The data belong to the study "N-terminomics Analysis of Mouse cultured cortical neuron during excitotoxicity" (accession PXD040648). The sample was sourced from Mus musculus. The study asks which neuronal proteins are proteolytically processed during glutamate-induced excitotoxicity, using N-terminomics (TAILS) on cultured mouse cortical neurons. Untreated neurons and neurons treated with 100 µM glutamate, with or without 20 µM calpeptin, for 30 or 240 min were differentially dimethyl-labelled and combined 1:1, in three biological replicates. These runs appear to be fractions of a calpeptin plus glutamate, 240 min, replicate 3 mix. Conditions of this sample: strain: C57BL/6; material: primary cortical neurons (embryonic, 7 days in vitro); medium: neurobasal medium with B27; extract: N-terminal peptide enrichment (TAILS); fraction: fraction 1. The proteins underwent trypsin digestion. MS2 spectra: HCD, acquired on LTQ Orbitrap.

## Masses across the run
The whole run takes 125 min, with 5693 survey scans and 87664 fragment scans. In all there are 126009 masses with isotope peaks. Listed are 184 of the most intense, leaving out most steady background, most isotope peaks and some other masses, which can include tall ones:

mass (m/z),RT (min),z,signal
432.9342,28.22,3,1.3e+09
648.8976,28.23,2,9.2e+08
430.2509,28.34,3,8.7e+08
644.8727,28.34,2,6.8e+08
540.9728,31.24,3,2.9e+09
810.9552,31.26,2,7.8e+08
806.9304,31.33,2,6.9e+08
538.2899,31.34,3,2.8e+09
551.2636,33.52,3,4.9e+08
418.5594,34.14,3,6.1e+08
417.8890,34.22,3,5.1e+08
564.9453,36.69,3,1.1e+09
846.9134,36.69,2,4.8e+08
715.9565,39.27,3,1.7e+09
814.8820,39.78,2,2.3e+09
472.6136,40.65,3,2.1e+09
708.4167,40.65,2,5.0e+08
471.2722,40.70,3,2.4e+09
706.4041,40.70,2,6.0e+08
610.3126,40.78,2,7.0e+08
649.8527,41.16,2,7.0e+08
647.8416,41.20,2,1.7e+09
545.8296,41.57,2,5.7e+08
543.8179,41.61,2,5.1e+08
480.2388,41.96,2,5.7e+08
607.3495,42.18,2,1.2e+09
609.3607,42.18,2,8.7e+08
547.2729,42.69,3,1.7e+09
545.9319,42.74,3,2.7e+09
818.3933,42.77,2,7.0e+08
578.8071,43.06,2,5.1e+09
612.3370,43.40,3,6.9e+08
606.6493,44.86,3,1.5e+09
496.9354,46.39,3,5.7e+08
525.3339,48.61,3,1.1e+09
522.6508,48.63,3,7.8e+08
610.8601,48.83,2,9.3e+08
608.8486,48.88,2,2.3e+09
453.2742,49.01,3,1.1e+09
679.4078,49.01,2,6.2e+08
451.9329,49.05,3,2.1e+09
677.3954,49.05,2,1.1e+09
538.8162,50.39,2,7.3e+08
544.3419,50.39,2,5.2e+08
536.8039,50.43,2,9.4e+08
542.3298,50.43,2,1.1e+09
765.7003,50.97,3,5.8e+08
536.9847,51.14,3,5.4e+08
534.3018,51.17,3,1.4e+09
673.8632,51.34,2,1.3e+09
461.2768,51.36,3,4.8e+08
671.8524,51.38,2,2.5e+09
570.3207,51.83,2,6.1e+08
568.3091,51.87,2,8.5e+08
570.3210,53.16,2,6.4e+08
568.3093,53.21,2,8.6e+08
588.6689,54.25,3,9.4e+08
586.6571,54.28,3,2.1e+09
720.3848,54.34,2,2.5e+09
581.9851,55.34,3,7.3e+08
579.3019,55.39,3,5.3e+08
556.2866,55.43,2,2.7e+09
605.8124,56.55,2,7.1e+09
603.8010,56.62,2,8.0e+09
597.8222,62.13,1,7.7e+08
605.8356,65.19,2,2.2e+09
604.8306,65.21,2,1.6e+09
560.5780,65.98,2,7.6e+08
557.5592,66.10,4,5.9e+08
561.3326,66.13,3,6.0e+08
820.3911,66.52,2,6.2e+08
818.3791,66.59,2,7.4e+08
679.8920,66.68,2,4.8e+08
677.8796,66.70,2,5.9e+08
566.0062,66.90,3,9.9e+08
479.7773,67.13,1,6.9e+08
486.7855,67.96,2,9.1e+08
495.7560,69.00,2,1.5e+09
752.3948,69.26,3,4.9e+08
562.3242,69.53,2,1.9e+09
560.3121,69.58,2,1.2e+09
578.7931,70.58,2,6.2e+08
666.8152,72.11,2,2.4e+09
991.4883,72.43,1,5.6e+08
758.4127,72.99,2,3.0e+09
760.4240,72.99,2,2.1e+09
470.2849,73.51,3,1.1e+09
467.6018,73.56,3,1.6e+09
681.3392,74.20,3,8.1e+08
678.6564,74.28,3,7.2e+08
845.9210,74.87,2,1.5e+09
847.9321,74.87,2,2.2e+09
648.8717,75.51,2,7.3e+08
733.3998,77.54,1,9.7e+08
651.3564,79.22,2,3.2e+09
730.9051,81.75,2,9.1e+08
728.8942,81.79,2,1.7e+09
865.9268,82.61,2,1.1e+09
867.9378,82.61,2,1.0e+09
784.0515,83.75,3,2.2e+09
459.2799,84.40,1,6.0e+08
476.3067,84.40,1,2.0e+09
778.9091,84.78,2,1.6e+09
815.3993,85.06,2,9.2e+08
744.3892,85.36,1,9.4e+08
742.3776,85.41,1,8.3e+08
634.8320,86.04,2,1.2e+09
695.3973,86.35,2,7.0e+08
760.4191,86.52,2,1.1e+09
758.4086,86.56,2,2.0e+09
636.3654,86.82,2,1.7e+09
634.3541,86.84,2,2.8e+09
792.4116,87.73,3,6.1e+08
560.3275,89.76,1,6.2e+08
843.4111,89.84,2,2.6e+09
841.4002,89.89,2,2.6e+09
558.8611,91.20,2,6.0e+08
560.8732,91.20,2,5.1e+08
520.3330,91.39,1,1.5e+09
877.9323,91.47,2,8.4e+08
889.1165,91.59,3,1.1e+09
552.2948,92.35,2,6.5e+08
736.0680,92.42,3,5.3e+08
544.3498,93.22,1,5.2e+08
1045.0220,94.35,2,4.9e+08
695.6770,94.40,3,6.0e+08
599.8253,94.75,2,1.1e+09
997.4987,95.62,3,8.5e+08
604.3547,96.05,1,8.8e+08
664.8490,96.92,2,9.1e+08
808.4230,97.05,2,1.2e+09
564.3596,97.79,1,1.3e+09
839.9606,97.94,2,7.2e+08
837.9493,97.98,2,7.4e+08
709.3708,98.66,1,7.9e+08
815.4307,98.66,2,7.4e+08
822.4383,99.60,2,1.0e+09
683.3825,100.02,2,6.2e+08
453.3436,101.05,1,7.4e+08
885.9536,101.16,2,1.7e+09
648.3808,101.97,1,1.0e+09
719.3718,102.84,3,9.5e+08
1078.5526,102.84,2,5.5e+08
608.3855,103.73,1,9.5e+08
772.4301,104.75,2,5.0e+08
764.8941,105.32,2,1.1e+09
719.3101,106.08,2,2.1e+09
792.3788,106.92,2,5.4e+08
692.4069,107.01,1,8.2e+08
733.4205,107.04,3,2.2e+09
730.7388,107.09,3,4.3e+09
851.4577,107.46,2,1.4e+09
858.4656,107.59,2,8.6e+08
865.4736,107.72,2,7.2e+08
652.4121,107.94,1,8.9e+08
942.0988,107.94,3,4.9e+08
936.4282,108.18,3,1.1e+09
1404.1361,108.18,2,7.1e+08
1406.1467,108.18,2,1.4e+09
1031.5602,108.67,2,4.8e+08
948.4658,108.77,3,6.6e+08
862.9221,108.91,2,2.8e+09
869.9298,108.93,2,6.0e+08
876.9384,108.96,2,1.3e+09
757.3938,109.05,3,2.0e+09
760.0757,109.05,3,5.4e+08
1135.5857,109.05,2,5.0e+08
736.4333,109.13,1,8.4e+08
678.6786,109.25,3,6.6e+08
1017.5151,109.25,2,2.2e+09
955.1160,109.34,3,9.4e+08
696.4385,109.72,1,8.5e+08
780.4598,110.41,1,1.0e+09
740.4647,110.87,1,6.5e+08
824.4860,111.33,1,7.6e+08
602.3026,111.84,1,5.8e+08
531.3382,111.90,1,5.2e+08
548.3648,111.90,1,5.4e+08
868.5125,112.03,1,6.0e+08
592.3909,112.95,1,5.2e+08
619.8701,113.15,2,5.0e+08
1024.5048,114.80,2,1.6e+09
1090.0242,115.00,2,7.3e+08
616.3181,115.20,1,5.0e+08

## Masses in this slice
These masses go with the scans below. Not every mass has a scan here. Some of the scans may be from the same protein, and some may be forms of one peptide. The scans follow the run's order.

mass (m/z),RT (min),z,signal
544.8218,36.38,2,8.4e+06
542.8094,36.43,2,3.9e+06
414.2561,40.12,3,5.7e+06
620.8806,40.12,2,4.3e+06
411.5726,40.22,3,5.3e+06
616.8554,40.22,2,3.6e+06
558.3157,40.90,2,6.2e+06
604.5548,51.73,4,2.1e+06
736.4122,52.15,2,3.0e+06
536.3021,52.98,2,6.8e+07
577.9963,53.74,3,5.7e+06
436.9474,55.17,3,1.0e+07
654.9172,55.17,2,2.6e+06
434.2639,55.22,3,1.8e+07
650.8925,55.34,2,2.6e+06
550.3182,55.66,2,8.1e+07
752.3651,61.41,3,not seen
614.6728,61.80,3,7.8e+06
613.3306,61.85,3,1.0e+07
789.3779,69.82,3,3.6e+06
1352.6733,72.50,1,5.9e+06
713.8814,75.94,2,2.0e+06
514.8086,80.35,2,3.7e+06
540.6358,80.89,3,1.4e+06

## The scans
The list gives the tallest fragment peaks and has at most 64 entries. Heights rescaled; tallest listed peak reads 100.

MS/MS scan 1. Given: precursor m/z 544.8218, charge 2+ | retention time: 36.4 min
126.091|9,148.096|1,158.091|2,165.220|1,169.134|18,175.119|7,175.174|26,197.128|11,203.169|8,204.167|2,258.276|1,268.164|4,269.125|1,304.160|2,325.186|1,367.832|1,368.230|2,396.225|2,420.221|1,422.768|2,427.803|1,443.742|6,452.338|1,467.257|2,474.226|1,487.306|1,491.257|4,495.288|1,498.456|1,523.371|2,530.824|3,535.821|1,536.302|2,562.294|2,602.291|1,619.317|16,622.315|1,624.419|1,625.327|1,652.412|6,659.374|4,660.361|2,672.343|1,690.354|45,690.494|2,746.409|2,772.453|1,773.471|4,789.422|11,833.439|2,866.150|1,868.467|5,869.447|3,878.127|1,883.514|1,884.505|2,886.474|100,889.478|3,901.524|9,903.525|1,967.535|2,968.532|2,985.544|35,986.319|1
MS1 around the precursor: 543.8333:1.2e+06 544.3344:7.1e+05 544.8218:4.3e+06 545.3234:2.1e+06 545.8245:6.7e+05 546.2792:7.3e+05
Identified fragments:
  175.12 y1 +R
  420.22 y4 +SAS
  491.26 y5 +A
  562.29 y6 +A
  619.32 y7 +G
  690.35 y8 +A
  789.42 y9 +V
  886.47 y10 +P
  443.74 y10^2+
  985.54 y11 +V
  203.17 b2 +(me2+4)-AV
  158.09 y1-NH3
  474.23 y5-NH3
  602.29 y7-NH3
  672.34 y8-H2O
  868.47 y10-H2O
  869.45 y10-NH3
  967.54 y11-H2O
  175.17 a2
  535.82 parent-H2O^2+
  169.13 int VP-CO
  197.13 int VP
  268.16 int PVA
  325.19 int PVAG
  396.23 int PVAGA
  968.53 y11-H2O 13C
Matches:
#1 (me2+4)-AVPVAGAASASR (probable, 90%)
Source protein: VPS10 domain-containing receptor SorCS2 (Sorcs2, Q9EPR5)

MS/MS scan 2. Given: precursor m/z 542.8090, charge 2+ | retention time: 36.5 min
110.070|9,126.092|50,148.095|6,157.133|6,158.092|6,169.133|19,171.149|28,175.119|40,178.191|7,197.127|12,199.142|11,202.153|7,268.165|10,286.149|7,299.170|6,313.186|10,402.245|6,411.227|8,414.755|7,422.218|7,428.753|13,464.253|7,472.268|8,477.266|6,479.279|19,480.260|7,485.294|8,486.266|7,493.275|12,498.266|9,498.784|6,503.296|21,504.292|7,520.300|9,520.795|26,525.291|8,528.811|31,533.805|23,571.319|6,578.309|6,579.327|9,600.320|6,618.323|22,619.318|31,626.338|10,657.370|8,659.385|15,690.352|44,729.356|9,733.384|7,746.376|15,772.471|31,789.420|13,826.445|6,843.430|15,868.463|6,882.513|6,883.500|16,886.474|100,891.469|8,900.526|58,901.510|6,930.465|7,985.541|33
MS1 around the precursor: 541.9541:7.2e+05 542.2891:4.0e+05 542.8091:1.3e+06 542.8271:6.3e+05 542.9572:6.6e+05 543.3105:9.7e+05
Against scan 1, this peptide measures about 4.03 Da lighter. Shared peaks include scan 1's y1, y7, y8, y9, y10 and y11. Shifted by that mass: scan 1's b2 to 199.14.
Identified fragments:
  175.12 y1 +R
  619.32 y7
  690.35 y8 +A
  789.42 y9 +V
  886.47 y10 +P
  985.54 y11 +V
  493.28 y11^2+
  199.14 b2 +(me2)-AV
  158.09 y1-NH3
  868.46 y10-H2O
  171.15 a2
  533.81 parent-H2O^2+
  268.17 int PVA
  299.17 int VAGA
Matches:
#1 (me2)-AVPVAGAASASR (probable, 90%)
Source protein: VPS10 domain-containing receptor SorCS2 (Sorcs2, Q9EPR5)

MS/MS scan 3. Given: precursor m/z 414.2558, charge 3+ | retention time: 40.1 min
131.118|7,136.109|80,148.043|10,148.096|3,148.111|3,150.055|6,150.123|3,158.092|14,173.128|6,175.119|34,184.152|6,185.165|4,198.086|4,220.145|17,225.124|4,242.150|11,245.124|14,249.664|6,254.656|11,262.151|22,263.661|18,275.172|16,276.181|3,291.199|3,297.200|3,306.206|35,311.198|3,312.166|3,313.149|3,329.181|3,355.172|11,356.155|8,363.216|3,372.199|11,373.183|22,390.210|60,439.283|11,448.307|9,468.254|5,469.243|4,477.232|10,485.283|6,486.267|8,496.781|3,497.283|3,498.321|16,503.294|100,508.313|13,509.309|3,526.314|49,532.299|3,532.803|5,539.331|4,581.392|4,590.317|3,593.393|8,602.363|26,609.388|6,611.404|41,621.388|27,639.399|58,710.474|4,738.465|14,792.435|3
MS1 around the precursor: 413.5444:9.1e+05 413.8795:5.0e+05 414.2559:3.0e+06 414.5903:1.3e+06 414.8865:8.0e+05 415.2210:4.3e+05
Identified fragments:
  175.12 y1 +R
  262.15 y2 +S
  390.21 y3 +Q
  503.29 y4 +L
  602.36 y5 +V
  539.33 y9^2+
  439.28 b3 +(me2+4)-MK(me2+4)D
  220.15 b3^2+
  526.31 b4 +S
  263.66 b4^2+
  639.40 b5 +L
  738.47 b6 +V
  158.09 y1-NH3
  245.12 y2-NH3
  372.20 y3-H2O
  373.18 y3-NH3
  485.28 y4-H2O
  486.27 y4-NH3
  254.66 b4-H2O^2+
  621.39 b5-H2O
  311.20 b5-H2O^2+
  136.11 a1
  498.32 a4
  611.40 a5
  710.47 a6
  242.15 int LQ
  329.18 int LQS
  363.22 int K(me2+4)DS
Matches:
#1 (me2+4)-MK(me2+4)DSLVLQSR (probable, 90%)
Source protein: Probable cytosolic iron-sulfur protein assembly protein CIAO1 (Ciao1, Q99KN2)

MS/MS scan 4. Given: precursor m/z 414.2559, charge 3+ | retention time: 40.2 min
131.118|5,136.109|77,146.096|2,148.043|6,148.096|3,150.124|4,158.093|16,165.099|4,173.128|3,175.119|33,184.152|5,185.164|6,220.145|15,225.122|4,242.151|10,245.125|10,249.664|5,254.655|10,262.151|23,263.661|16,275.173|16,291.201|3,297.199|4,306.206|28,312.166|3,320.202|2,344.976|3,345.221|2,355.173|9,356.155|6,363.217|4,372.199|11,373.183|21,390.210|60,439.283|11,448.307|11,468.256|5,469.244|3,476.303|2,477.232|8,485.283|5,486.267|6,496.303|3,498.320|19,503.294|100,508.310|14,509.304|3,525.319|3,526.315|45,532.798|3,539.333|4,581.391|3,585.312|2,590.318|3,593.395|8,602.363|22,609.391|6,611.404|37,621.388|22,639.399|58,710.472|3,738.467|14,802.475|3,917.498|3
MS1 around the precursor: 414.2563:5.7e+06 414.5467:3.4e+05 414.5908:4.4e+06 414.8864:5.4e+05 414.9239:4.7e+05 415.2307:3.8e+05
Same precursor as scan 3 and at about the same time. The peaks in common include scan 3's b5, b6, y1, y2, y3, y4, y5 and y9^2+.
Identified fragments:
  175.12 y1 +R
  262.15 y2 +S
  390.21 y3 +Q
  503.29 y4 +L
  602.36 y5 +V
  802.48 y7 +SL
  917.50 y8 +D
  539.33 y9^2+ +K(me2+4)
  439.28 b3 +(me2+4)-MK(me2+4)D
  220.15 b3^2+
  526.32 b4 +S
  263.66 b4^2+
  639.40 b5 +L
  320.20 b5^2+
  738.47 b6 +V
  158.09 y1-NH3
  245.13 y2-NH3
  372.20 y3-H2O
  373.18 y3-NH3
  485.28 y4-H2O
  486.27 y4-NH3
  254.66 b4-H2O^2+
  621.39 b5-H2O
  136.11 a1
  498.32 a4
  611.40 a5
  710.47 a6
  242.15 int LQ
  363.22 int K(me2+4)DS
  476.30 int K(me2+4)DSL
Matches:
#1 (me2+4)-MK(me2+4)DSLVLQSR (probable, 90%)
Source protein: Probable cytosolic iron-sulfur protein assembly protein CIAO1 (Ciao1, Q99KN2)

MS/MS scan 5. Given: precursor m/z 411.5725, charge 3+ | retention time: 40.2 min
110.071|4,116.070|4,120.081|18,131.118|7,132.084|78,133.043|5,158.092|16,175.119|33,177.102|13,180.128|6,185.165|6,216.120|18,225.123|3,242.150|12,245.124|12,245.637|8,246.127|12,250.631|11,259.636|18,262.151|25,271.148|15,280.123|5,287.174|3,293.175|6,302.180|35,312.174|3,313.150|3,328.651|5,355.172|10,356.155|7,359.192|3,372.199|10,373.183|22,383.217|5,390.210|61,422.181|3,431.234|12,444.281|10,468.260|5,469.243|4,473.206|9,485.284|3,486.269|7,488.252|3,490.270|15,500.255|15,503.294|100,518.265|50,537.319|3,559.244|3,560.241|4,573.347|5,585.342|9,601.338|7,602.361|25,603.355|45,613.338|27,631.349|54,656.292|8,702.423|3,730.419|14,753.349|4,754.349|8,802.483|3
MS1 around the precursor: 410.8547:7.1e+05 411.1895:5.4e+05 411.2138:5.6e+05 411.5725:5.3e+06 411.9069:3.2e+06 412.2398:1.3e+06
Against scan 3, the neutral mass is about 8.05 Da lighter. Recurring here: that scan's y1, y2, y3, y4 and y5. Moved by the same mass, divided by the ion's charge: scan 3's b3 to 431.23, b3^2+ to 216.12, b4 to 518.27, b4^2+ to 259.64, b5 to 631.35.
Identified fragments:
  175.12 y1 +R
  262.15 y2 +S
  390.21 y3 +Q
  503.29 y4 +L
  602.36 y5 +V
  802.48 y7 +SL
  537.32 y9^2+ +K(me2)D
  431.23 b3 +(me2)-MK(me2)D
  216.12 b3^2+
  518.27 b4 +S
  259.64 b4^2+
  631.35 b5 +L
  730.42 b6 +V
  158.09 y1-NH3
  245.12 y2-NH3
  372.20 y3-H2O
  373.18 y3-NH3
  485.28 y4-H2O
  486.27 y4-NH3
  585.34 y5-NH3
  293.18 y5-NH3^2+
  500.26 b4-H2O
  250.63 b4-H2O^2+
  613.34 b5-H2O
  132.08 a1
  490.27 a4
  603.36 a5
  702.42 a6
  242.15 int LQ
  359.19 int K(me2)DS
Matches:
#1 (me2)-MK(me2)DSLVLQSR (probable, 90%)
Source protein: Probable cytosolic iron-sulfur protein assembly protein CIAO1 (Ciao1, Q99KN2)

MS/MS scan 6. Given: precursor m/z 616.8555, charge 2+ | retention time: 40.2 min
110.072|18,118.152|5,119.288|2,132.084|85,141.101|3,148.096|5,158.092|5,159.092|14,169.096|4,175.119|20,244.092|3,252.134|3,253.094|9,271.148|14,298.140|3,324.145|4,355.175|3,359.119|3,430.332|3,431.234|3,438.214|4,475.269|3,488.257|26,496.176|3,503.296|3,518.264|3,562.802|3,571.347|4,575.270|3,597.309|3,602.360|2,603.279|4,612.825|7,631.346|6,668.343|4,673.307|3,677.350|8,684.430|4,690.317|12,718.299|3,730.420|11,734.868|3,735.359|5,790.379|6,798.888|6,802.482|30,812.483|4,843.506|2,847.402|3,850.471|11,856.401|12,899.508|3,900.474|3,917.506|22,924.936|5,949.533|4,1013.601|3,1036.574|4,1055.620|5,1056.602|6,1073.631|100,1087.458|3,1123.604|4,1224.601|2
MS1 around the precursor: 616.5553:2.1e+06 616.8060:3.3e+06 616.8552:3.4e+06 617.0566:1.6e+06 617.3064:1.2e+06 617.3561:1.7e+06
Same neutral mass as scan 5, at another charge and at about the same time. The peaks in common include that scan's b3, b4, b5, b6, y1, y4, y5 and y7.
Identified fragments:
  175.12 y1 +R
  503.30 y4 +LQS
  602.36 y5 +V
  802.48 y7 +SL
  917.51 y8 +D
  1073.63 y9 +K(me2)
  431.23 b3 +(me2)-MK(me2)D
  518.26 b4 +S
  631.35 b5 +L
  730.42 b6 +V
  843.51 b7 +L
  158.09 y1-NH3
  899.51 y8-H2O
  900.47 y8-NH3
  1055.62 y9-H2O
  1056.60 y9-NH3
  132.08 a1
Matches:
#1 (me2)-MK(me2)DSLVLQSR (probable, 90%)
Source protein: Probable cytosolic iron-sulfur protein assembly protein CIAO1 (Ciao1, Q99KN2)

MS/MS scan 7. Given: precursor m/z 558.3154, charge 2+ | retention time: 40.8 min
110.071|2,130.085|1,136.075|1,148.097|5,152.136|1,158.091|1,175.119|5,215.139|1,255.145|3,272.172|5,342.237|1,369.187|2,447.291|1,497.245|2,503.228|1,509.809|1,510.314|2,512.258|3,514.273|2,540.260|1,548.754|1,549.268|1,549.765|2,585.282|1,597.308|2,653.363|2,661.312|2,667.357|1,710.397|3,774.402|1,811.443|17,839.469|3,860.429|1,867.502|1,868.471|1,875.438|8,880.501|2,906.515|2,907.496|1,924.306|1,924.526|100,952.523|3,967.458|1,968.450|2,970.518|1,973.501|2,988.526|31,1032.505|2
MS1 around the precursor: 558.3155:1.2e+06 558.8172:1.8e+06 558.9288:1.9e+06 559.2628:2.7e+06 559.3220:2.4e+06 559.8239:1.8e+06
Identified fragments:
  175.12 y1 +R
  272.17 y2 +P
  514.27 y4 +QN
  661.31 y5 +M(ox)
  774.40 y6 +I
  875.44 y7 +T
  988.53 y8 +I
  342.24 b3 +(me2)-VIT
  158.09 y1-NH3
  255.15 y2-NH3
  369.19 y3-NH3
  497.25 y4-NH3
  597.31 y5-CH4SO
  710.40 y6-CH4SO
  811.44 y7-CH4SO
  924.53 y8-CH4SO
  970.52 y8-H2O
  503.23 int IM(ox)QN
Matches:
#1 (me2)-VITIM(ox)QNPR (probable, 90%)
Source protein: Small ribosomal subunit protein uS13 (Rps18, P62270)

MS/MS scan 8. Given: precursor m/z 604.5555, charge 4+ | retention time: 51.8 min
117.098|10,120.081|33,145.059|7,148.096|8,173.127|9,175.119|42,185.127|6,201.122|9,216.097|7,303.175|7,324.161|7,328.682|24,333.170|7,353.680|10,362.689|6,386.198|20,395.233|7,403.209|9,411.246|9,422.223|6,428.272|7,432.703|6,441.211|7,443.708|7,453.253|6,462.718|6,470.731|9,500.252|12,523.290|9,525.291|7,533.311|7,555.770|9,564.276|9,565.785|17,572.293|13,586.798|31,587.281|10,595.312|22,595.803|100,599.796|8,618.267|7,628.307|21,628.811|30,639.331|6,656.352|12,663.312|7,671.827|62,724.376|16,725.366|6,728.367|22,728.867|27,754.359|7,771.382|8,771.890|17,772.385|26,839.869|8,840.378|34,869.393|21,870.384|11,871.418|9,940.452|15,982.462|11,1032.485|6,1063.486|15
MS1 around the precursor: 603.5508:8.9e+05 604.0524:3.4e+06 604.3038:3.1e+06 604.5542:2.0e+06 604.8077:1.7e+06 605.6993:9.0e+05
Identified fragments:
  175.12 y1 +R
  428.27 y3 +PR
  656.35 y5 +NN
  328.68 y5^2+
  771.38 y6 +D
  386.20 y6^2+
  443.71 y7^2+ +D
  500.25 y8^2+ +I
  564.28 y9^2+ +Q
  599.80 y10^2+ +A
  628.31 y11^2+ +G
  671.83 y12^2+ +S
  728.37 y13^2+ +L
  771.89 y14^2+ +S
  411.25 y3-NH3
  525.29 y4-NH3
  639.33 y5-NH3
  754.36 y6-NH3
  869.39 y7-NH3
  982.46 y8-NH3
  555.77 y9-NH3^2+
  663.31 y12-NH3^2+
  595.31 b5-NH3
  572.29 b10-NH3^2+
  871.42 b16-H2O^2+
  145.06 int SG
  173.13 int SL-CO
  201.12 int SL
  216.10 int QS
  120.08 immonium F
  628.81 y11^2+ 13C
  728.87 y13^2+ 13C
  772.39 y14^2+ 13C
Matches:
#1 (me2+4)-NLHQSNFSLSGAQIDDNNPRR (probable, 90%)
Source protein: Dihydropyrimidinase-related protein 1 (Crmp1, P97427)

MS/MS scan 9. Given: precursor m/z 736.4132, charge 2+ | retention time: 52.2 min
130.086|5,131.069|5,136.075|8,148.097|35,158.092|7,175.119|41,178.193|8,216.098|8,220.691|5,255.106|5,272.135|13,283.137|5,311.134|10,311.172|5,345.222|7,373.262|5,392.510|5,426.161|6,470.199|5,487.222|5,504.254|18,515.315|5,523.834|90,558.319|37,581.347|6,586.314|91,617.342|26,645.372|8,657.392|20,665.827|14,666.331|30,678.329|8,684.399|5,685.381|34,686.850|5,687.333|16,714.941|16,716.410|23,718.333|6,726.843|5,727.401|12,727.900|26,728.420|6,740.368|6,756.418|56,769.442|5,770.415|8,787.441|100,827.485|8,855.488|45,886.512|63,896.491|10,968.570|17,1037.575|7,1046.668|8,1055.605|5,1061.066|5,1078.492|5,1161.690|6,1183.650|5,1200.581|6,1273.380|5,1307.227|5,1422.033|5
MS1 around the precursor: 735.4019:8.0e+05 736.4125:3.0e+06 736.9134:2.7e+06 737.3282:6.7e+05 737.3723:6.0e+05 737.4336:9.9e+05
Identified fragments: -
Matches: unassigned

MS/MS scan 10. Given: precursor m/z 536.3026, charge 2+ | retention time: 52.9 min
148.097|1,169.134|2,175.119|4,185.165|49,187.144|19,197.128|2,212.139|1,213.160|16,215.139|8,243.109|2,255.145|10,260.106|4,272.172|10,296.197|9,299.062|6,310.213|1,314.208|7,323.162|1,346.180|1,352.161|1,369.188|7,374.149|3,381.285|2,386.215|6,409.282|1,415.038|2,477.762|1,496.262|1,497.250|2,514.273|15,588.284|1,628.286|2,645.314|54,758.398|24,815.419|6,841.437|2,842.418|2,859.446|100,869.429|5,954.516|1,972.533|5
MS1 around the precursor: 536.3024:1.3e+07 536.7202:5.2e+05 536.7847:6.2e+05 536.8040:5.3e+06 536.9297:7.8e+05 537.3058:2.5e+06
Against scan 7, the neutral mass is about 44.03 Da lighter. Shared peaks include that scan's y1, y2 and y4.
Identified fragments:
  175.12 y1 +R
  272.17 y2 +P
  386.22 y3 +N
  514.27 y4 +Q
  645.31 y5 +M
  323.16 y5^2+
  758.40 y6 +I
  859.45 y7 +T
  972.53 y8 +I
  213.16 b2 +VI
  314.21 b3 +T
  255.15 y2-NH3
  369.19 y3-NH3
  496.26 y4-H2O
  497.25 y4-NH3
  628.29 y5-NH3
  841.44 y7-H2O
  842.42 y7-NH3
  954.52 y8-H2O
  477.76 y8-H2O^2+
  296.20 b3-H2O
  409.28 b4-H2O
  185.17 a2
  187.14 int IT-CO
  197.13 int IT-H2O
  215.14 int IT
  243.11 int QN
  260.11 int MQ
  346.18 int TIM
  374.15 int MQN
Matches:
#1 VITIMQNPR (secure, 99%)
Source protein: Small ribosomal subunit protein uS13 (Rps18, P62270)

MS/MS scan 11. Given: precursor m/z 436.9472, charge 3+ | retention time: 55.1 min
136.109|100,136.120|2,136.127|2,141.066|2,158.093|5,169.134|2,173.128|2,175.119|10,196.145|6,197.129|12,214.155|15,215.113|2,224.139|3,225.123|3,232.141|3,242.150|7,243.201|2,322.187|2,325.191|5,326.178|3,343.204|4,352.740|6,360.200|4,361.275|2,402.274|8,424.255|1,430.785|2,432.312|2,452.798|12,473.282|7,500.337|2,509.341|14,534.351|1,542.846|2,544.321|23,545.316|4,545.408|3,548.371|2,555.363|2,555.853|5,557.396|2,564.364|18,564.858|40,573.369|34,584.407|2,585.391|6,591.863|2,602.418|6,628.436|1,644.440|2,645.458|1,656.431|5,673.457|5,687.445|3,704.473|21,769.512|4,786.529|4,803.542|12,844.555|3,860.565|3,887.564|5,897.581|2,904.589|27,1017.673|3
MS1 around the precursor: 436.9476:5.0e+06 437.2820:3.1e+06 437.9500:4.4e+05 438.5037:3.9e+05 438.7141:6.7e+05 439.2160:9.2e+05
Identified fragments:
  175.12 y1 +R
  232.14 y2 +G
  360.20 y3 +Q
  473.28 y4 +L
  544.32 y5 +A
  704.47 y6 +K(me2+4)
  352.74 y6^2+
  803.54 y7 +V
  402.27 y7^2+
  904.59 y8 +T
  452.80 y8^2+
  1017.67 y9 +L
  509.34 y9^2+
  573.37 y10^2+ +Q
  158.09 y1-NH3
  215.11 y2-NH3
  687.45 y6-NH3
  887.56 y8-NH3
  500.34 y9-H2O^2+
  564.36 y10-H2O^2+
  564.86 y10-NH3^2+
  136.11 a1
  214.16 int QL-CO
  242.15 int QL
  361.28 int TVK(me2+4)
  432.31 int TVK(me2+4)A
Matches:
#1 (me2+4)-MQLTVK(me2+4)ALQGR (probable, 90%)
Source protein: Ubiquitin-like protein 4A (Ubl4a, P21126)

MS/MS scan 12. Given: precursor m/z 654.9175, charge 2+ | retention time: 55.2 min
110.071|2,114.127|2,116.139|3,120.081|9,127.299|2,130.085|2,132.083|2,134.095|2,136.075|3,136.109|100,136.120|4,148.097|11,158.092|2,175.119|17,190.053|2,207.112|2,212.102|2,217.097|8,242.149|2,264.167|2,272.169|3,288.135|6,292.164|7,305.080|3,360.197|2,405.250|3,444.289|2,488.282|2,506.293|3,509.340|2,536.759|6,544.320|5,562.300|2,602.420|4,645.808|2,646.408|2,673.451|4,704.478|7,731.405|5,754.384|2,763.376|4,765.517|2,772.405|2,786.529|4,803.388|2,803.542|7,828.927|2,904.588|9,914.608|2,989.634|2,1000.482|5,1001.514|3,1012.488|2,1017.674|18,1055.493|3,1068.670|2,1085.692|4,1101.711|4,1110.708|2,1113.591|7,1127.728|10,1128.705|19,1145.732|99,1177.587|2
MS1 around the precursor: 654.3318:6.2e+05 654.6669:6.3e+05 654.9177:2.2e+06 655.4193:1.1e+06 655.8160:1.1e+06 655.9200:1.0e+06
Same neutral mass as scan 11, in a different charge state and at about the same time. Shared peaks include scan 11's y1, y3, y5, y6, y7, y8, y9 and y9^2+.
Identified fragments:
  175.12 y1 +R
  360.20 y3 +QG
  544.32 y5 +AL
  704.48 y6 +K(me2+4)
  803.54 y7 +V
  904.59 y8 +T
  1017.67 y9 +L
  509.34 y9^2+
  1145.73 y10 +Q
  292.16 b2 +(me2+4)-MQ
  405.25 b3 +L
  506.29 b4 +T
  765.52 b6 +VK(me2+4)
  158.09 y1-NH3
  444.29 y8-NH3^2+
  1127.73 y10-H2O
  1128.71 y10-NH3
  488.28 b4-H2O
  136.11 a1
  264.17 a2
  646.41 parent-NH3^2+
  242.15 int QL
Matches:
#1 (me2+4)-MQLTVK(me2+4)ALQGR (probable, 90%)
Source protein: Ubiquitin-like protein 4A (Ubl4a, P21126)

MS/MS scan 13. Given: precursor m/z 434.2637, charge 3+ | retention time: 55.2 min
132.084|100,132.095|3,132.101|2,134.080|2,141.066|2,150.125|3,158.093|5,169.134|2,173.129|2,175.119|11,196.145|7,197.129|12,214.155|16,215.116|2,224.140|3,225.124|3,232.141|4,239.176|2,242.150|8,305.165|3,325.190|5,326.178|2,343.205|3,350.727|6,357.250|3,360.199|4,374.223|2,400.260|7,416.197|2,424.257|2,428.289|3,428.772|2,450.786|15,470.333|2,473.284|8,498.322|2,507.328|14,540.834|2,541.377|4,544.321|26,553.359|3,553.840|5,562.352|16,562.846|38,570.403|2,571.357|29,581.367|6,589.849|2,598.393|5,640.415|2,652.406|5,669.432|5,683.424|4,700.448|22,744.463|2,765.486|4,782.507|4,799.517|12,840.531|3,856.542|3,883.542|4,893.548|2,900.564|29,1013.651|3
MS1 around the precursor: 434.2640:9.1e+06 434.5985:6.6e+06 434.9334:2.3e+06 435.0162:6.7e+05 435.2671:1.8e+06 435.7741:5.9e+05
Against scan 11, this peptide measures about 8.05 Da lighter. Recurring here: scan 11's y1, y2, y3, y4 and y5.
Identified fragments:
  175.12 y1 +R
  232.14 y2 +G
  360.20 y3 +Q
  473.28 y4 +L
  544.32 y5 +A
  700.45 y6 +K(me2)
  350.73 y6^2+
  799.52 y7 +V
  400.26 y7^2+
  900.56 y8 +T
  450.79 y8^2+
  1013.65 y9 +L
  507.33 y9^2+
  571.36 y10^2+ +Q
  158.09 y1-NH3
  215.12 y2-NH3
  683.42 y6-NH3
  883.54 y8-NH3
  498.32 y9-H2O^2+
  562.35 y10-H2O^2+
  562.85 y10-NH3^2+
  132.08 a1
  214.16 int QL-CO
  242.15 int QL
  357.25 int TVK(me2)
  428.29 int TVK(me2)A
  470.33 int LTVK(me2)
Matches:
#1 (me2)-MQLTVK(me2)ALQGR (probable, 90%)
Source protein: Ubiquitin-like protein 4A (Ubl4a, P21126)

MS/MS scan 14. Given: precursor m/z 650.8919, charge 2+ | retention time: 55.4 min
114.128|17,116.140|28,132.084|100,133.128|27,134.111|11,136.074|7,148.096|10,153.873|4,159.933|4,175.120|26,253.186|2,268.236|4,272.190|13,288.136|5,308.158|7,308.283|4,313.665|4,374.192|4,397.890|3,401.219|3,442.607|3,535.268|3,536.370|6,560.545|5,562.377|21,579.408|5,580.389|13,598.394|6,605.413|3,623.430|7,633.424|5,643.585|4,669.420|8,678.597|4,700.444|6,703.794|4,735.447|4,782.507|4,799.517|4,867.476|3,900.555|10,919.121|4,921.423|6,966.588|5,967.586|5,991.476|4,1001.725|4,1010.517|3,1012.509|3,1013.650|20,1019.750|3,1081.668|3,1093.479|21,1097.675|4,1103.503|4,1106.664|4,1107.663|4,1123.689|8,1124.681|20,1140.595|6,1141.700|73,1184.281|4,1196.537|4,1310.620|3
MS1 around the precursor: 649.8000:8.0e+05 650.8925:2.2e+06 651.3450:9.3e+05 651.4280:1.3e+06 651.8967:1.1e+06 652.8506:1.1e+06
Same neutral mass as scan 13, at another charge and at about the same time. Shared peaks include scan 13's y1, y6, y7, y8 and y9.
Identified fragments:
  175.12 y1 +R
  700.44 y6
  799.52 y7 +V
  900.56 y8 +T
  1013.65 y9 +L
  1141.70 y10 +Q
  288.14 b2 +(me2)-MQ
  401.22 b3 +L
  1123.69 y10-H2O
  1124.68 y10-NH3
  132.08 a1
Matches:
#1 (me2)-MQLTVK(me2)ALQGR (probable, 90%)
Source protein: Ubiquitin-like protein 4A (Ubl4a, P21126)

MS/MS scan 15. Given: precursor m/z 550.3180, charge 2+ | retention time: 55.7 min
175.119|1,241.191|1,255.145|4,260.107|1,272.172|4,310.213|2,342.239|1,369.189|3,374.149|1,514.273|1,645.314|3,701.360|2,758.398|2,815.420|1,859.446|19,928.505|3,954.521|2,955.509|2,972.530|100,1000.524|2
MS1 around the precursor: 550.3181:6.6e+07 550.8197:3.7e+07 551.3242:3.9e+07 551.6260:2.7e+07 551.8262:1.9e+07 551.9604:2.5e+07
Relative to scan 7, this peptide measures about 15.99 Da lighter. The peaks in common include that scan's b3, y1, y2 and y4. Moved by the same mass: scan 7's y5 to 645.31, y6 to 758.40, y7 to 859.45, y8 to 972.53.
Identified fragments:
  175.12 y1 +R
  272.17 y2 +P
  514.27 y4 +QN
  645.31 y5 +M
  758.40 y6 +I
  859.45 y7 +T
  972.53 y8 +I
  241.19 b2 +(me2)-VI
  342.24 b3 +T
  255.15 y2-NH3
  369.19 y3-NH3
  954.52 y8-H2O
  955.51 y8-NH3
  260.11 int MQ
  374.15 int MQN
Matches:
#1 (me2)-VITIMQNPR (probable, 90%)
Source protein: Small ribosomal subunit protein uS13 (Rps18, P62270)

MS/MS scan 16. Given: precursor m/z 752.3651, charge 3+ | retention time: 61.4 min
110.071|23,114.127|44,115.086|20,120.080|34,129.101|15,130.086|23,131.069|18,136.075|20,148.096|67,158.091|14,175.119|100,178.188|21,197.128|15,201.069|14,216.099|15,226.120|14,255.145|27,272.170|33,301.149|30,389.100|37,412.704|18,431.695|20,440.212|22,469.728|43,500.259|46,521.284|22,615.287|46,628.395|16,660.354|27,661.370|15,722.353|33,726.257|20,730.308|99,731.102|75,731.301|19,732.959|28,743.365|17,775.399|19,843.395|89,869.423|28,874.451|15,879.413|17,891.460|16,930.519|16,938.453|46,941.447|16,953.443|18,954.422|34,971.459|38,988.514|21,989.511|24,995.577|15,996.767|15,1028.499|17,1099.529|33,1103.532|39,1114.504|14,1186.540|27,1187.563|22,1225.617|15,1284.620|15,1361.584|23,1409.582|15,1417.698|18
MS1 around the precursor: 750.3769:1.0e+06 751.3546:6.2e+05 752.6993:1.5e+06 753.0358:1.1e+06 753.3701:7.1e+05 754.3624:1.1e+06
Identified fragments:
  175.12 y1 +R
  272.17 y2 +P
  500.26 y4 +NN
  615.29 y5 +D
  730.31 y6 +D
  843.40 y7 +I
  971.46 y8 +Q
  1099.53 y10 +GA
  1186.54 y11 +S
  521.28 b4
  722.35 b6 +SN
  869.42 b7 +F
  1284.62 b12
  158.09 y1-NH3
  255.15 y2-NH3
  953.44 y8-H2O
  954.42 y8-NH3
  938.45 b8-H2O
  469.73 b8-H2O^2+
  115.09 a1
  216.10 int QS
  110.07 immonium H
  120.08 immonium F
Matches:
#1 (me2)-NLHQSNFSLSGAQIDDNNPR (probable, 90%)
Source protein: Dihydropyrimidinase-related protein 1 (Crmp1, P97427)

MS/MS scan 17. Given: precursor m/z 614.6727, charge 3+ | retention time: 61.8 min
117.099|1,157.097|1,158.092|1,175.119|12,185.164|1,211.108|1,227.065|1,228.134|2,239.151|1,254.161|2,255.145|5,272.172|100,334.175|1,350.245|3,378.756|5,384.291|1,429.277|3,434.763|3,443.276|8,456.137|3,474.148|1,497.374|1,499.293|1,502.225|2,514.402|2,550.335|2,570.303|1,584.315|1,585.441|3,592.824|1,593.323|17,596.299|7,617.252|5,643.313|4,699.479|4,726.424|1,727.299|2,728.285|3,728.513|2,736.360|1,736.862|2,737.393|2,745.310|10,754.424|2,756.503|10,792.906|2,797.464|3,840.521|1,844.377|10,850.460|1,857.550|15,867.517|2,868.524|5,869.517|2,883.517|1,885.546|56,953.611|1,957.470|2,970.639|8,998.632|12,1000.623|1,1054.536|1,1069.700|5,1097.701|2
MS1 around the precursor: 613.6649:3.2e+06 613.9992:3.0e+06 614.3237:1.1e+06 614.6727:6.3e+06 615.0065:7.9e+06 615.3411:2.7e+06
Identified fragments:
  175.12 y1 +R
  272.17 y2 +P
  502.23 y4 +DD
  617.25 y5 +D
  745.31 y6 +Q
  844.38 y7 +V
  957.47 y8 +I
  514.40 b4
  585.44 b5 +A
  699.48 b6 +N
  350.25 b6^2+
  756.50 b7 +G
  378.76 b7^2+
  885.55 b8 +E
  443.28 b8^2+
  998.63 b9 +I
  1097.70 b10 +V
  158.09 y1-NH3
  254.16 y2-H2O
  255.15 y2-NH3
  727.30 y6-H2O
  728.29 y6-NH3
  384.29 b3-NH3
  497.37 b4-NH3
  868.52 b8-NH3
  434.76 b8-NH3^2+
  728.51 a7
  857.55 a8
  970.64 a9
  1069.70 a10
  228.13 int VQ
  474.15 int QDDD
Matches:
#1 (me2+4)-VRILANGEIVQDDDPR (probable, 90%)
Source protein: Protein FAM241B (Fam241b, Q9D882)

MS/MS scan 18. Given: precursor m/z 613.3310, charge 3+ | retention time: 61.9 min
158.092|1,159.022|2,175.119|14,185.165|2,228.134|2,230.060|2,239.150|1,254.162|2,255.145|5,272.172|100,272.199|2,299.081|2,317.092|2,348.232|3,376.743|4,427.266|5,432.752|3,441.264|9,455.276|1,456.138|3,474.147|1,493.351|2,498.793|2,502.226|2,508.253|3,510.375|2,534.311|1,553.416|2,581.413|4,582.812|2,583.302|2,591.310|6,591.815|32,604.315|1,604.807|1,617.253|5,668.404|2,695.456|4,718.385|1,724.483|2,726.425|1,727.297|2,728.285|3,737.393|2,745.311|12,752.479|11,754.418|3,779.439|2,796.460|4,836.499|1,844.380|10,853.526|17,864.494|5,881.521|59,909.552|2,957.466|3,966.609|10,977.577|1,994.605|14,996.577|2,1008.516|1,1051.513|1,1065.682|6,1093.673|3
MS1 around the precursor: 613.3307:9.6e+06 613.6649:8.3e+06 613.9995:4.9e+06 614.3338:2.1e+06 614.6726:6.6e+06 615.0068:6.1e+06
Compared with scan 17, the neutral mass is about 4.03 Da lighter. Recurring here: scan 17's y1, y2, y4, y5, y6, y7 and y8. Moved by the same mass, divided by the ion's charge: scan 17's b4 to 510.38, b5 to 581.41, b6 to 695.46, b6^2+ to 348.23, b7 to 752.48.
Identified fragments:
  175.12 y1 +R
  272.17 y2 +P
  502.23 y4 +DD
  617.25 y5 +D
  745.31 y6 +Q
  844.38 y7 +V
  957.47 y8 +I
  510.38 b4
  581.41 b5 +A
  695.46 b6 +N
  348.23 b6^2+
  752.48 b7 +G
  376.74 b7^2+
  881.52 b8 +E
  441.26 b8^2+
  994.61 b9 +I
  1093.67 b10 +V
  158.09 y1-NH3
  254.16 y2-H2O
  255.15 y2-NH3
  727.30 y6-H2O
  728.29 y6-NH3
  493.35 b4-NH3
  864.49 b8-NH3
  432.75 b8-NH3^2+
  977.58 b9-NH3
  553.42 a5
  724.48 a7
  853.53 a8
  966.61 a9
  1065.68 a10
  228.13 int VQ
  474.15 int QDDD
Matches:
#1 VR(me2)ILANGEIVQDDDPR (favoured, 65%)
Source protein: Protein FAM241B (Fam241b, Q9D882), if the peptide is right

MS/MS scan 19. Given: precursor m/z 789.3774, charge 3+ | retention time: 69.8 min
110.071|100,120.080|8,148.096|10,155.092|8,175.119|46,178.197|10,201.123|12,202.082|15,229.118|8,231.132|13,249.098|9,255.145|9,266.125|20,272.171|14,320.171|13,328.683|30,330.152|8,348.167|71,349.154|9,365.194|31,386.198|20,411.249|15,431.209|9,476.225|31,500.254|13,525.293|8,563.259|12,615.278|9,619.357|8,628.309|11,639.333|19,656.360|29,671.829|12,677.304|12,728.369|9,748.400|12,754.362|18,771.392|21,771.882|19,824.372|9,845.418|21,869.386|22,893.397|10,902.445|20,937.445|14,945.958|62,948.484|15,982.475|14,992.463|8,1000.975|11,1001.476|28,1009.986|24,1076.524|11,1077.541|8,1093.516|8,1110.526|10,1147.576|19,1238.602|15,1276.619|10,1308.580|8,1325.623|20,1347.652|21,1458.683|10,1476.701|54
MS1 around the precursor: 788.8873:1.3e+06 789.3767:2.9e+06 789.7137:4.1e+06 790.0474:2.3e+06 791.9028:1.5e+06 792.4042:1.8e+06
Identified fragments:
  175.12 y1 +R
  656.36 y5
  328.68 y5^2+
  771.39 y6 +D
  386.20 y6^2+
  500.25 y8^2+ +ID
  628.31 y11^2+ +GAQ
  671.83 y12^2+ +S
  728.37 y13^2+ +L
  771.88 y14^2+ +S
  845.42 y15^2+ +F
  902.45 y16^2+ +N
  945.96 y17^2+ +S
  1009.99 y18^2+ +Q
  348.17 b3 +N(-nh3)LH
  476.23 b4 +Q
  563.26 b5 +S
  677.30 b6 +N
  824.37 b7 +F
  411.25 y3-NH3
  525.29 y4-NH3
  639.33 y5-NH3
  754.36 y6-NH3
  869.39 y7-NH3
  982.48 y8-NH3
  1110.53 y9-NH3
  1238.60 y11-NH3
  1325.62 y12-NH3
  937.45 y17-NH3^2+
  1000.98 y18-H2O^2+
  1001.48 y18-NH3^2+
  893.40 b8-H2O
  1093.52 b10-H2O
  320.17 a3
  201.12 int SL
  202.08 int SN
  229.12 int ID
  266.13 int HQ
  349.15 int SNF
  110.07 immonium H
  120.08 immonium F
Matches:
#1 N(-nh3)LHQSNFSLSGAQIDDNNPRR (uncertain, 45%)
#2 NLHQ(-nh3)SNFSLSGAQIDDNNPRR (outside chance, 30%)
The site of the modification is ambiguous.
Source protein: Dihydropyrimidinase-related protein 1 (Crmp1, P97427), if the peptide is right

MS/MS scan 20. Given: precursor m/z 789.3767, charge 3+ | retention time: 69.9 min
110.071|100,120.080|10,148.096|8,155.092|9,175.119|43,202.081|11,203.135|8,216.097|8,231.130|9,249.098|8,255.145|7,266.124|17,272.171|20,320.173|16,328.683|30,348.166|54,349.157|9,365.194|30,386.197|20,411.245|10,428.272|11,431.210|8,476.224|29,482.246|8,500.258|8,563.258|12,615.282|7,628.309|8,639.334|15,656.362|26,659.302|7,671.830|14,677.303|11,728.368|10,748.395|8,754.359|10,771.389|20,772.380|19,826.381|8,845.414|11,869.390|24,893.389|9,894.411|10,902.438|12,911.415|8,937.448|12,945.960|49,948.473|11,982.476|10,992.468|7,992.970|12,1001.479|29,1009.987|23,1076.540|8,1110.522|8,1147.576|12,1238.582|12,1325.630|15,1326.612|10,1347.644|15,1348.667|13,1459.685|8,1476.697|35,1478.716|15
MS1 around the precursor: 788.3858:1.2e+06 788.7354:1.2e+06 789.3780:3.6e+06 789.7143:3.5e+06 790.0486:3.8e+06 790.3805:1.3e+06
Identified fragments:
  175.12 y1 +R
  428.27 y3 +PR
  656.36 y5 +NN
  328.68 y5^2+
  771.39 y6 +D
  386.20 y6^2+
  500.26 y8^2+ +ID
  628.31 y11^2+ +GAQ
  671.83 y12^2+ +S
  728.37 y13^2+ +L
  845.41 y15^2+ +FS
  902.44 y16^2+ +N
  945.96 y17^2+ +S
  1001.48 y18^2+ +Q(-nh3)
  365.19 b3 +NLH
  476.22 b4 +Q(-nh3)
  563.26 b5 +S
  677.30 b6 +N
  911.42 b8 +FS
  411.25 y3-NH3
  639.33 y5-NH3
  320.17 y5-NH3^2+
  754.36 y6-NH3
  869.39 y7-NH3
  982.48 y8-NH3
  1110.52 y9-NH3
  1238.58 y11-NH3
  1325.63 y12-NH3
  937.45 y17-NH3^2+
  992.47 y18-H2O^2+
  992.97 y18-NH3^2+
  348.17 b3-NH3
  659.30 b6-H2O
  893.39 b8-H2O
  202.08 int SN
  216.10 int SGA
  249.10 int HQ(-nh3)
  482.25 int NNPR
  110.07 immonium H
  120.08 immonium F
Matches:
#1 NLHQ(-nh3)SNFSLSGAQIDDNNPRR (uncertain, 40%)
#2 N(-nh3)LHQSNFSLSGAQIDDNNPRR (outside chance, 30%)
The site of the modification is ambiguous.
Source protein: Dihydropyrimidinase-related protein 1 (Crmp1, P97427), if the peptide is right

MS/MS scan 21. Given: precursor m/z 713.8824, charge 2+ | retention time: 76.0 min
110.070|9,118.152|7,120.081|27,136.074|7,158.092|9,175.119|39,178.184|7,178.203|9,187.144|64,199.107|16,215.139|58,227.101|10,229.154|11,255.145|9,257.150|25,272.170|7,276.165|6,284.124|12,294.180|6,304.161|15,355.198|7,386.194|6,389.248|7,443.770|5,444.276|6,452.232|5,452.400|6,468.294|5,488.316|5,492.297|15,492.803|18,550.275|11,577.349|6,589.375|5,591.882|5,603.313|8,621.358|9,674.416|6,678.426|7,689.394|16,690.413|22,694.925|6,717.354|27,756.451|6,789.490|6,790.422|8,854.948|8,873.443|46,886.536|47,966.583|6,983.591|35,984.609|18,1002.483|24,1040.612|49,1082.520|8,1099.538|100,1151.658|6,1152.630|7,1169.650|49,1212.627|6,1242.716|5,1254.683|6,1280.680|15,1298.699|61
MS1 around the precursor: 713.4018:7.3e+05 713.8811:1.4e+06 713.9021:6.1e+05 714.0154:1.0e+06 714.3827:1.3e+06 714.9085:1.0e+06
Identified fragments:
  175.12 y1 +R
  304.16 y2 +E
  603.31 y5 +GIE
  717.35 y6 +N
  873.44 y8 +GV
  1002.48 y9 +E
  1099.54 y10 +P
  550.28 y10^2+
  1212.63 y11 +I
  215.14 b2 +TL
  158.09 y1-NH3
  1082.52 y10-NH3
  187.14 a2
  284.12 int PEG
Matches:
#1 TLIPEGVNGIEER (secure, 99%)
Source protein: Dihydropyrimidinase-related protein 1 (Crmp1, P97427) (or a close relative)

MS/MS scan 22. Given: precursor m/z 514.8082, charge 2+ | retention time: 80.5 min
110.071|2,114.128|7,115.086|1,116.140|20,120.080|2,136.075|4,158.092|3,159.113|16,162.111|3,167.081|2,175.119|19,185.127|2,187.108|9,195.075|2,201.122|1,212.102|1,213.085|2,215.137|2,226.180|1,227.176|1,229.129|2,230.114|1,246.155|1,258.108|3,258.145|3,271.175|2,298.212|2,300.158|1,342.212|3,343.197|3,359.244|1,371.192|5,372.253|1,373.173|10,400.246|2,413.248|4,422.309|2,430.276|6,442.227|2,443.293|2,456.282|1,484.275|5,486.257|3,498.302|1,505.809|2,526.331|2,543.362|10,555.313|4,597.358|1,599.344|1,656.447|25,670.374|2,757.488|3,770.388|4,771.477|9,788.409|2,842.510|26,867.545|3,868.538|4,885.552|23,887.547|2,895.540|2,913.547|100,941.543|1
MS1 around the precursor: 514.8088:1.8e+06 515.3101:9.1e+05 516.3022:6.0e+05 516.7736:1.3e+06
Identified fragments:
  175.12 y1 +R
  246.16 y2 +A
  359.24 y3 +L
  430.28 y4 +A
  543.36 y5 +I
  656.45 y6 +I
  771.48 y7 +D
  842.51 y8 +A
  913.55 y9 +A
  187.11 b2 +(me2)-SA
  258.15 b3 +A
  373.17 b4 +D
  486.26 b5 +I
  599.34 b6 +I
  670.37 b7 +A
  158.09 y1-NH3
  229.13 y2-NH3
  342.21 y3-NH3
  413.25 y4-NH3
  526.33 y5-NH3
  895.54 y9-H2O
  159.11 a2
  505.81 parent-H2O^2+
  185.13 int IA
  227.18 int II
  258.11 int AAD
  298.21 int IIA
  300.16 int ADI
  371.19 int AADI
Matches:
#1 (me2)-SAADIIALAR (probable, 90%)
Source protein: Dihydropyrimidinase-related protein 1 (Crmp1, P97427)

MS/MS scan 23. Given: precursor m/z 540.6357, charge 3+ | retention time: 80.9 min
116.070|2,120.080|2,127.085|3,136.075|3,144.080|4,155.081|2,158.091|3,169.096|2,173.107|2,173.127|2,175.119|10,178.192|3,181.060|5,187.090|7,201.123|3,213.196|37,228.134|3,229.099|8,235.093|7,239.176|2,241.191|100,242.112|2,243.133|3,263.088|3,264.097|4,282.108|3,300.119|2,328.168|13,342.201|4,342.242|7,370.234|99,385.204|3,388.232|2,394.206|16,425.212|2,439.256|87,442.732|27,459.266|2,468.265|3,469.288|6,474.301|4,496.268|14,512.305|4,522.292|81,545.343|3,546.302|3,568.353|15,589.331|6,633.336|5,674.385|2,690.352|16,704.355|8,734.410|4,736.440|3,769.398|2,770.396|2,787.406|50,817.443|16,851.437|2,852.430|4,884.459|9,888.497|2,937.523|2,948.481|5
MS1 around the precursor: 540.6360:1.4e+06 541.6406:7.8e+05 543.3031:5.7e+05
Identified fragments:
  175.12 y1 +R
  388.23 y4 +AAA
  459.27 y5 +A
  546.30 y6 +S
  633.34 y7 +S
  690.35 y8 +G
  787.41 y9 +P
  394.21 y9^2+
  884.46 y10 +P
  442.73 y10^2+
  241.19 b2 +(me2)-VL
  469.29 b4 +PM
  568.35 b5 +V
  736.44 b7 +PA
  158.09 y1-NH3
  769.40 y9-H2O
  385.20 y9-H2O^2+
  213.20 a2
  127.09 int PG-CO
  155.08 int PG
  169.10 int PA
  229.10 int PM
  242.11 int PGS
  328.17 int PMV
Matches:
#1 (me2)-VLPMVPAPPGSSAAAAR (probable, 90%)
Source protein: Tripartite motif-containing protein 67 (Trim67, Q505D9)

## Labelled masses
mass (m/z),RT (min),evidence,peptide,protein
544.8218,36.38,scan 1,(me2+4)-AVPVAGAASASR,Sorcs2
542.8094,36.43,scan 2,(me2)-AVPVAGAASASR,Sorcs2
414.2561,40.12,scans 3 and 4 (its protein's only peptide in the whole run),(me2+4)-MK(me2+4)DSLVLQSR,Ciao1 (rests on one peptide)
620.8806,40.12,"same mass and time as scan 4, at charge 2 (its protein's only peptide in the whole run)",(me2+4)-MK(me2+4)DSLVLQSR,Ciao1 (rests on one peptide)
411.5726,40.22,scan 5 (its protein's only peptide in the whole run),(me2)-MK(me2)DSLVLQSR,Ciao1 (rests on one peptide)
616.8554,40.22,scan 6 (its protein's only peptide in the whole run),(me2)-MK(me2)DSLVLQSR,Ciao1 (rests on one peptide)
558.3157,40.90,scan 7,(me2)-VITIM(ox)QNPR,Rps18
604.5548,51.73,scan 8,(me2+4)-NLHQSNFSLSGAQIDDNNPRR,Crmp1
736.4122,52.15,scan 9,no label,-
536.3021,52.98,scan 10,VITIMQNPR,Rps18
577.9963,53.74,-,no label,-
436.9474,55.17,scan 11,(me2+4)-MQLTVK(me2+4)ALQGR,Ubl4a
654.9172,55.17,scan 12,(me2+4)-MQLTVK(me2+4)ALQGR,Ubl4a
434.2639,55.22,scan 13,(me2)-MQLTVK(me2)ALQGR,Ubl4a
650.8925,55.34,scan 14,(me2)-MQLTVK(me2)ALQGR,Ubl4a
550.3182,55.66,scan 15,(me2)-VITIMQNPR,Rps18
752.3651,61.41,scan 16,(me2)-NLHQSNFSLSGAQIDDNNPR,Crmp1
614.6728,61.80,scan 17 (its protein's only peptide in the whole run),(me2+4)-VRILANGEIVQDDDPR,Fam241b (rests on one peptide)
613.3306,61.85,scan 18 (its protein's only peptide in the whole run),VR(me2)ILANGEIVQDDDPR (uncertain),"Fam241b, if the peptide is right (rests on one peptide)"
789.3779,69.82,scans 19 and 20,N(-nh3)LHQSNFSLSGAQIDDNNPRR (only a guess),"Crmp1, if the peptide is right"
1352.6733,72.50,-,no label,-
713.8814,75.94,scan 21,TLIPEGVNGIEER,Crmp1 (or a close relative)
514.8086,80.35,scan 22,(me2)-SAADIIALAR,Crmp1
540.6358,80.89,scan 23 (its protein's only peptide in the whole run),(me2)-VLPMVPAPPGSSAAAAR,Trim67 (rests on one peptide)

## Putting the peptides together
- Scans 8, 16, 21 and 22: 4 peptides of Dihydropyrimidinase-related protein 1 (Crmp1, P97427). These scans cover residues 259-268, 349-361 and 533-553 of its 572 residues. 1 of the peptides could also come from a close relative. Scans 19 and 20 may belong here too.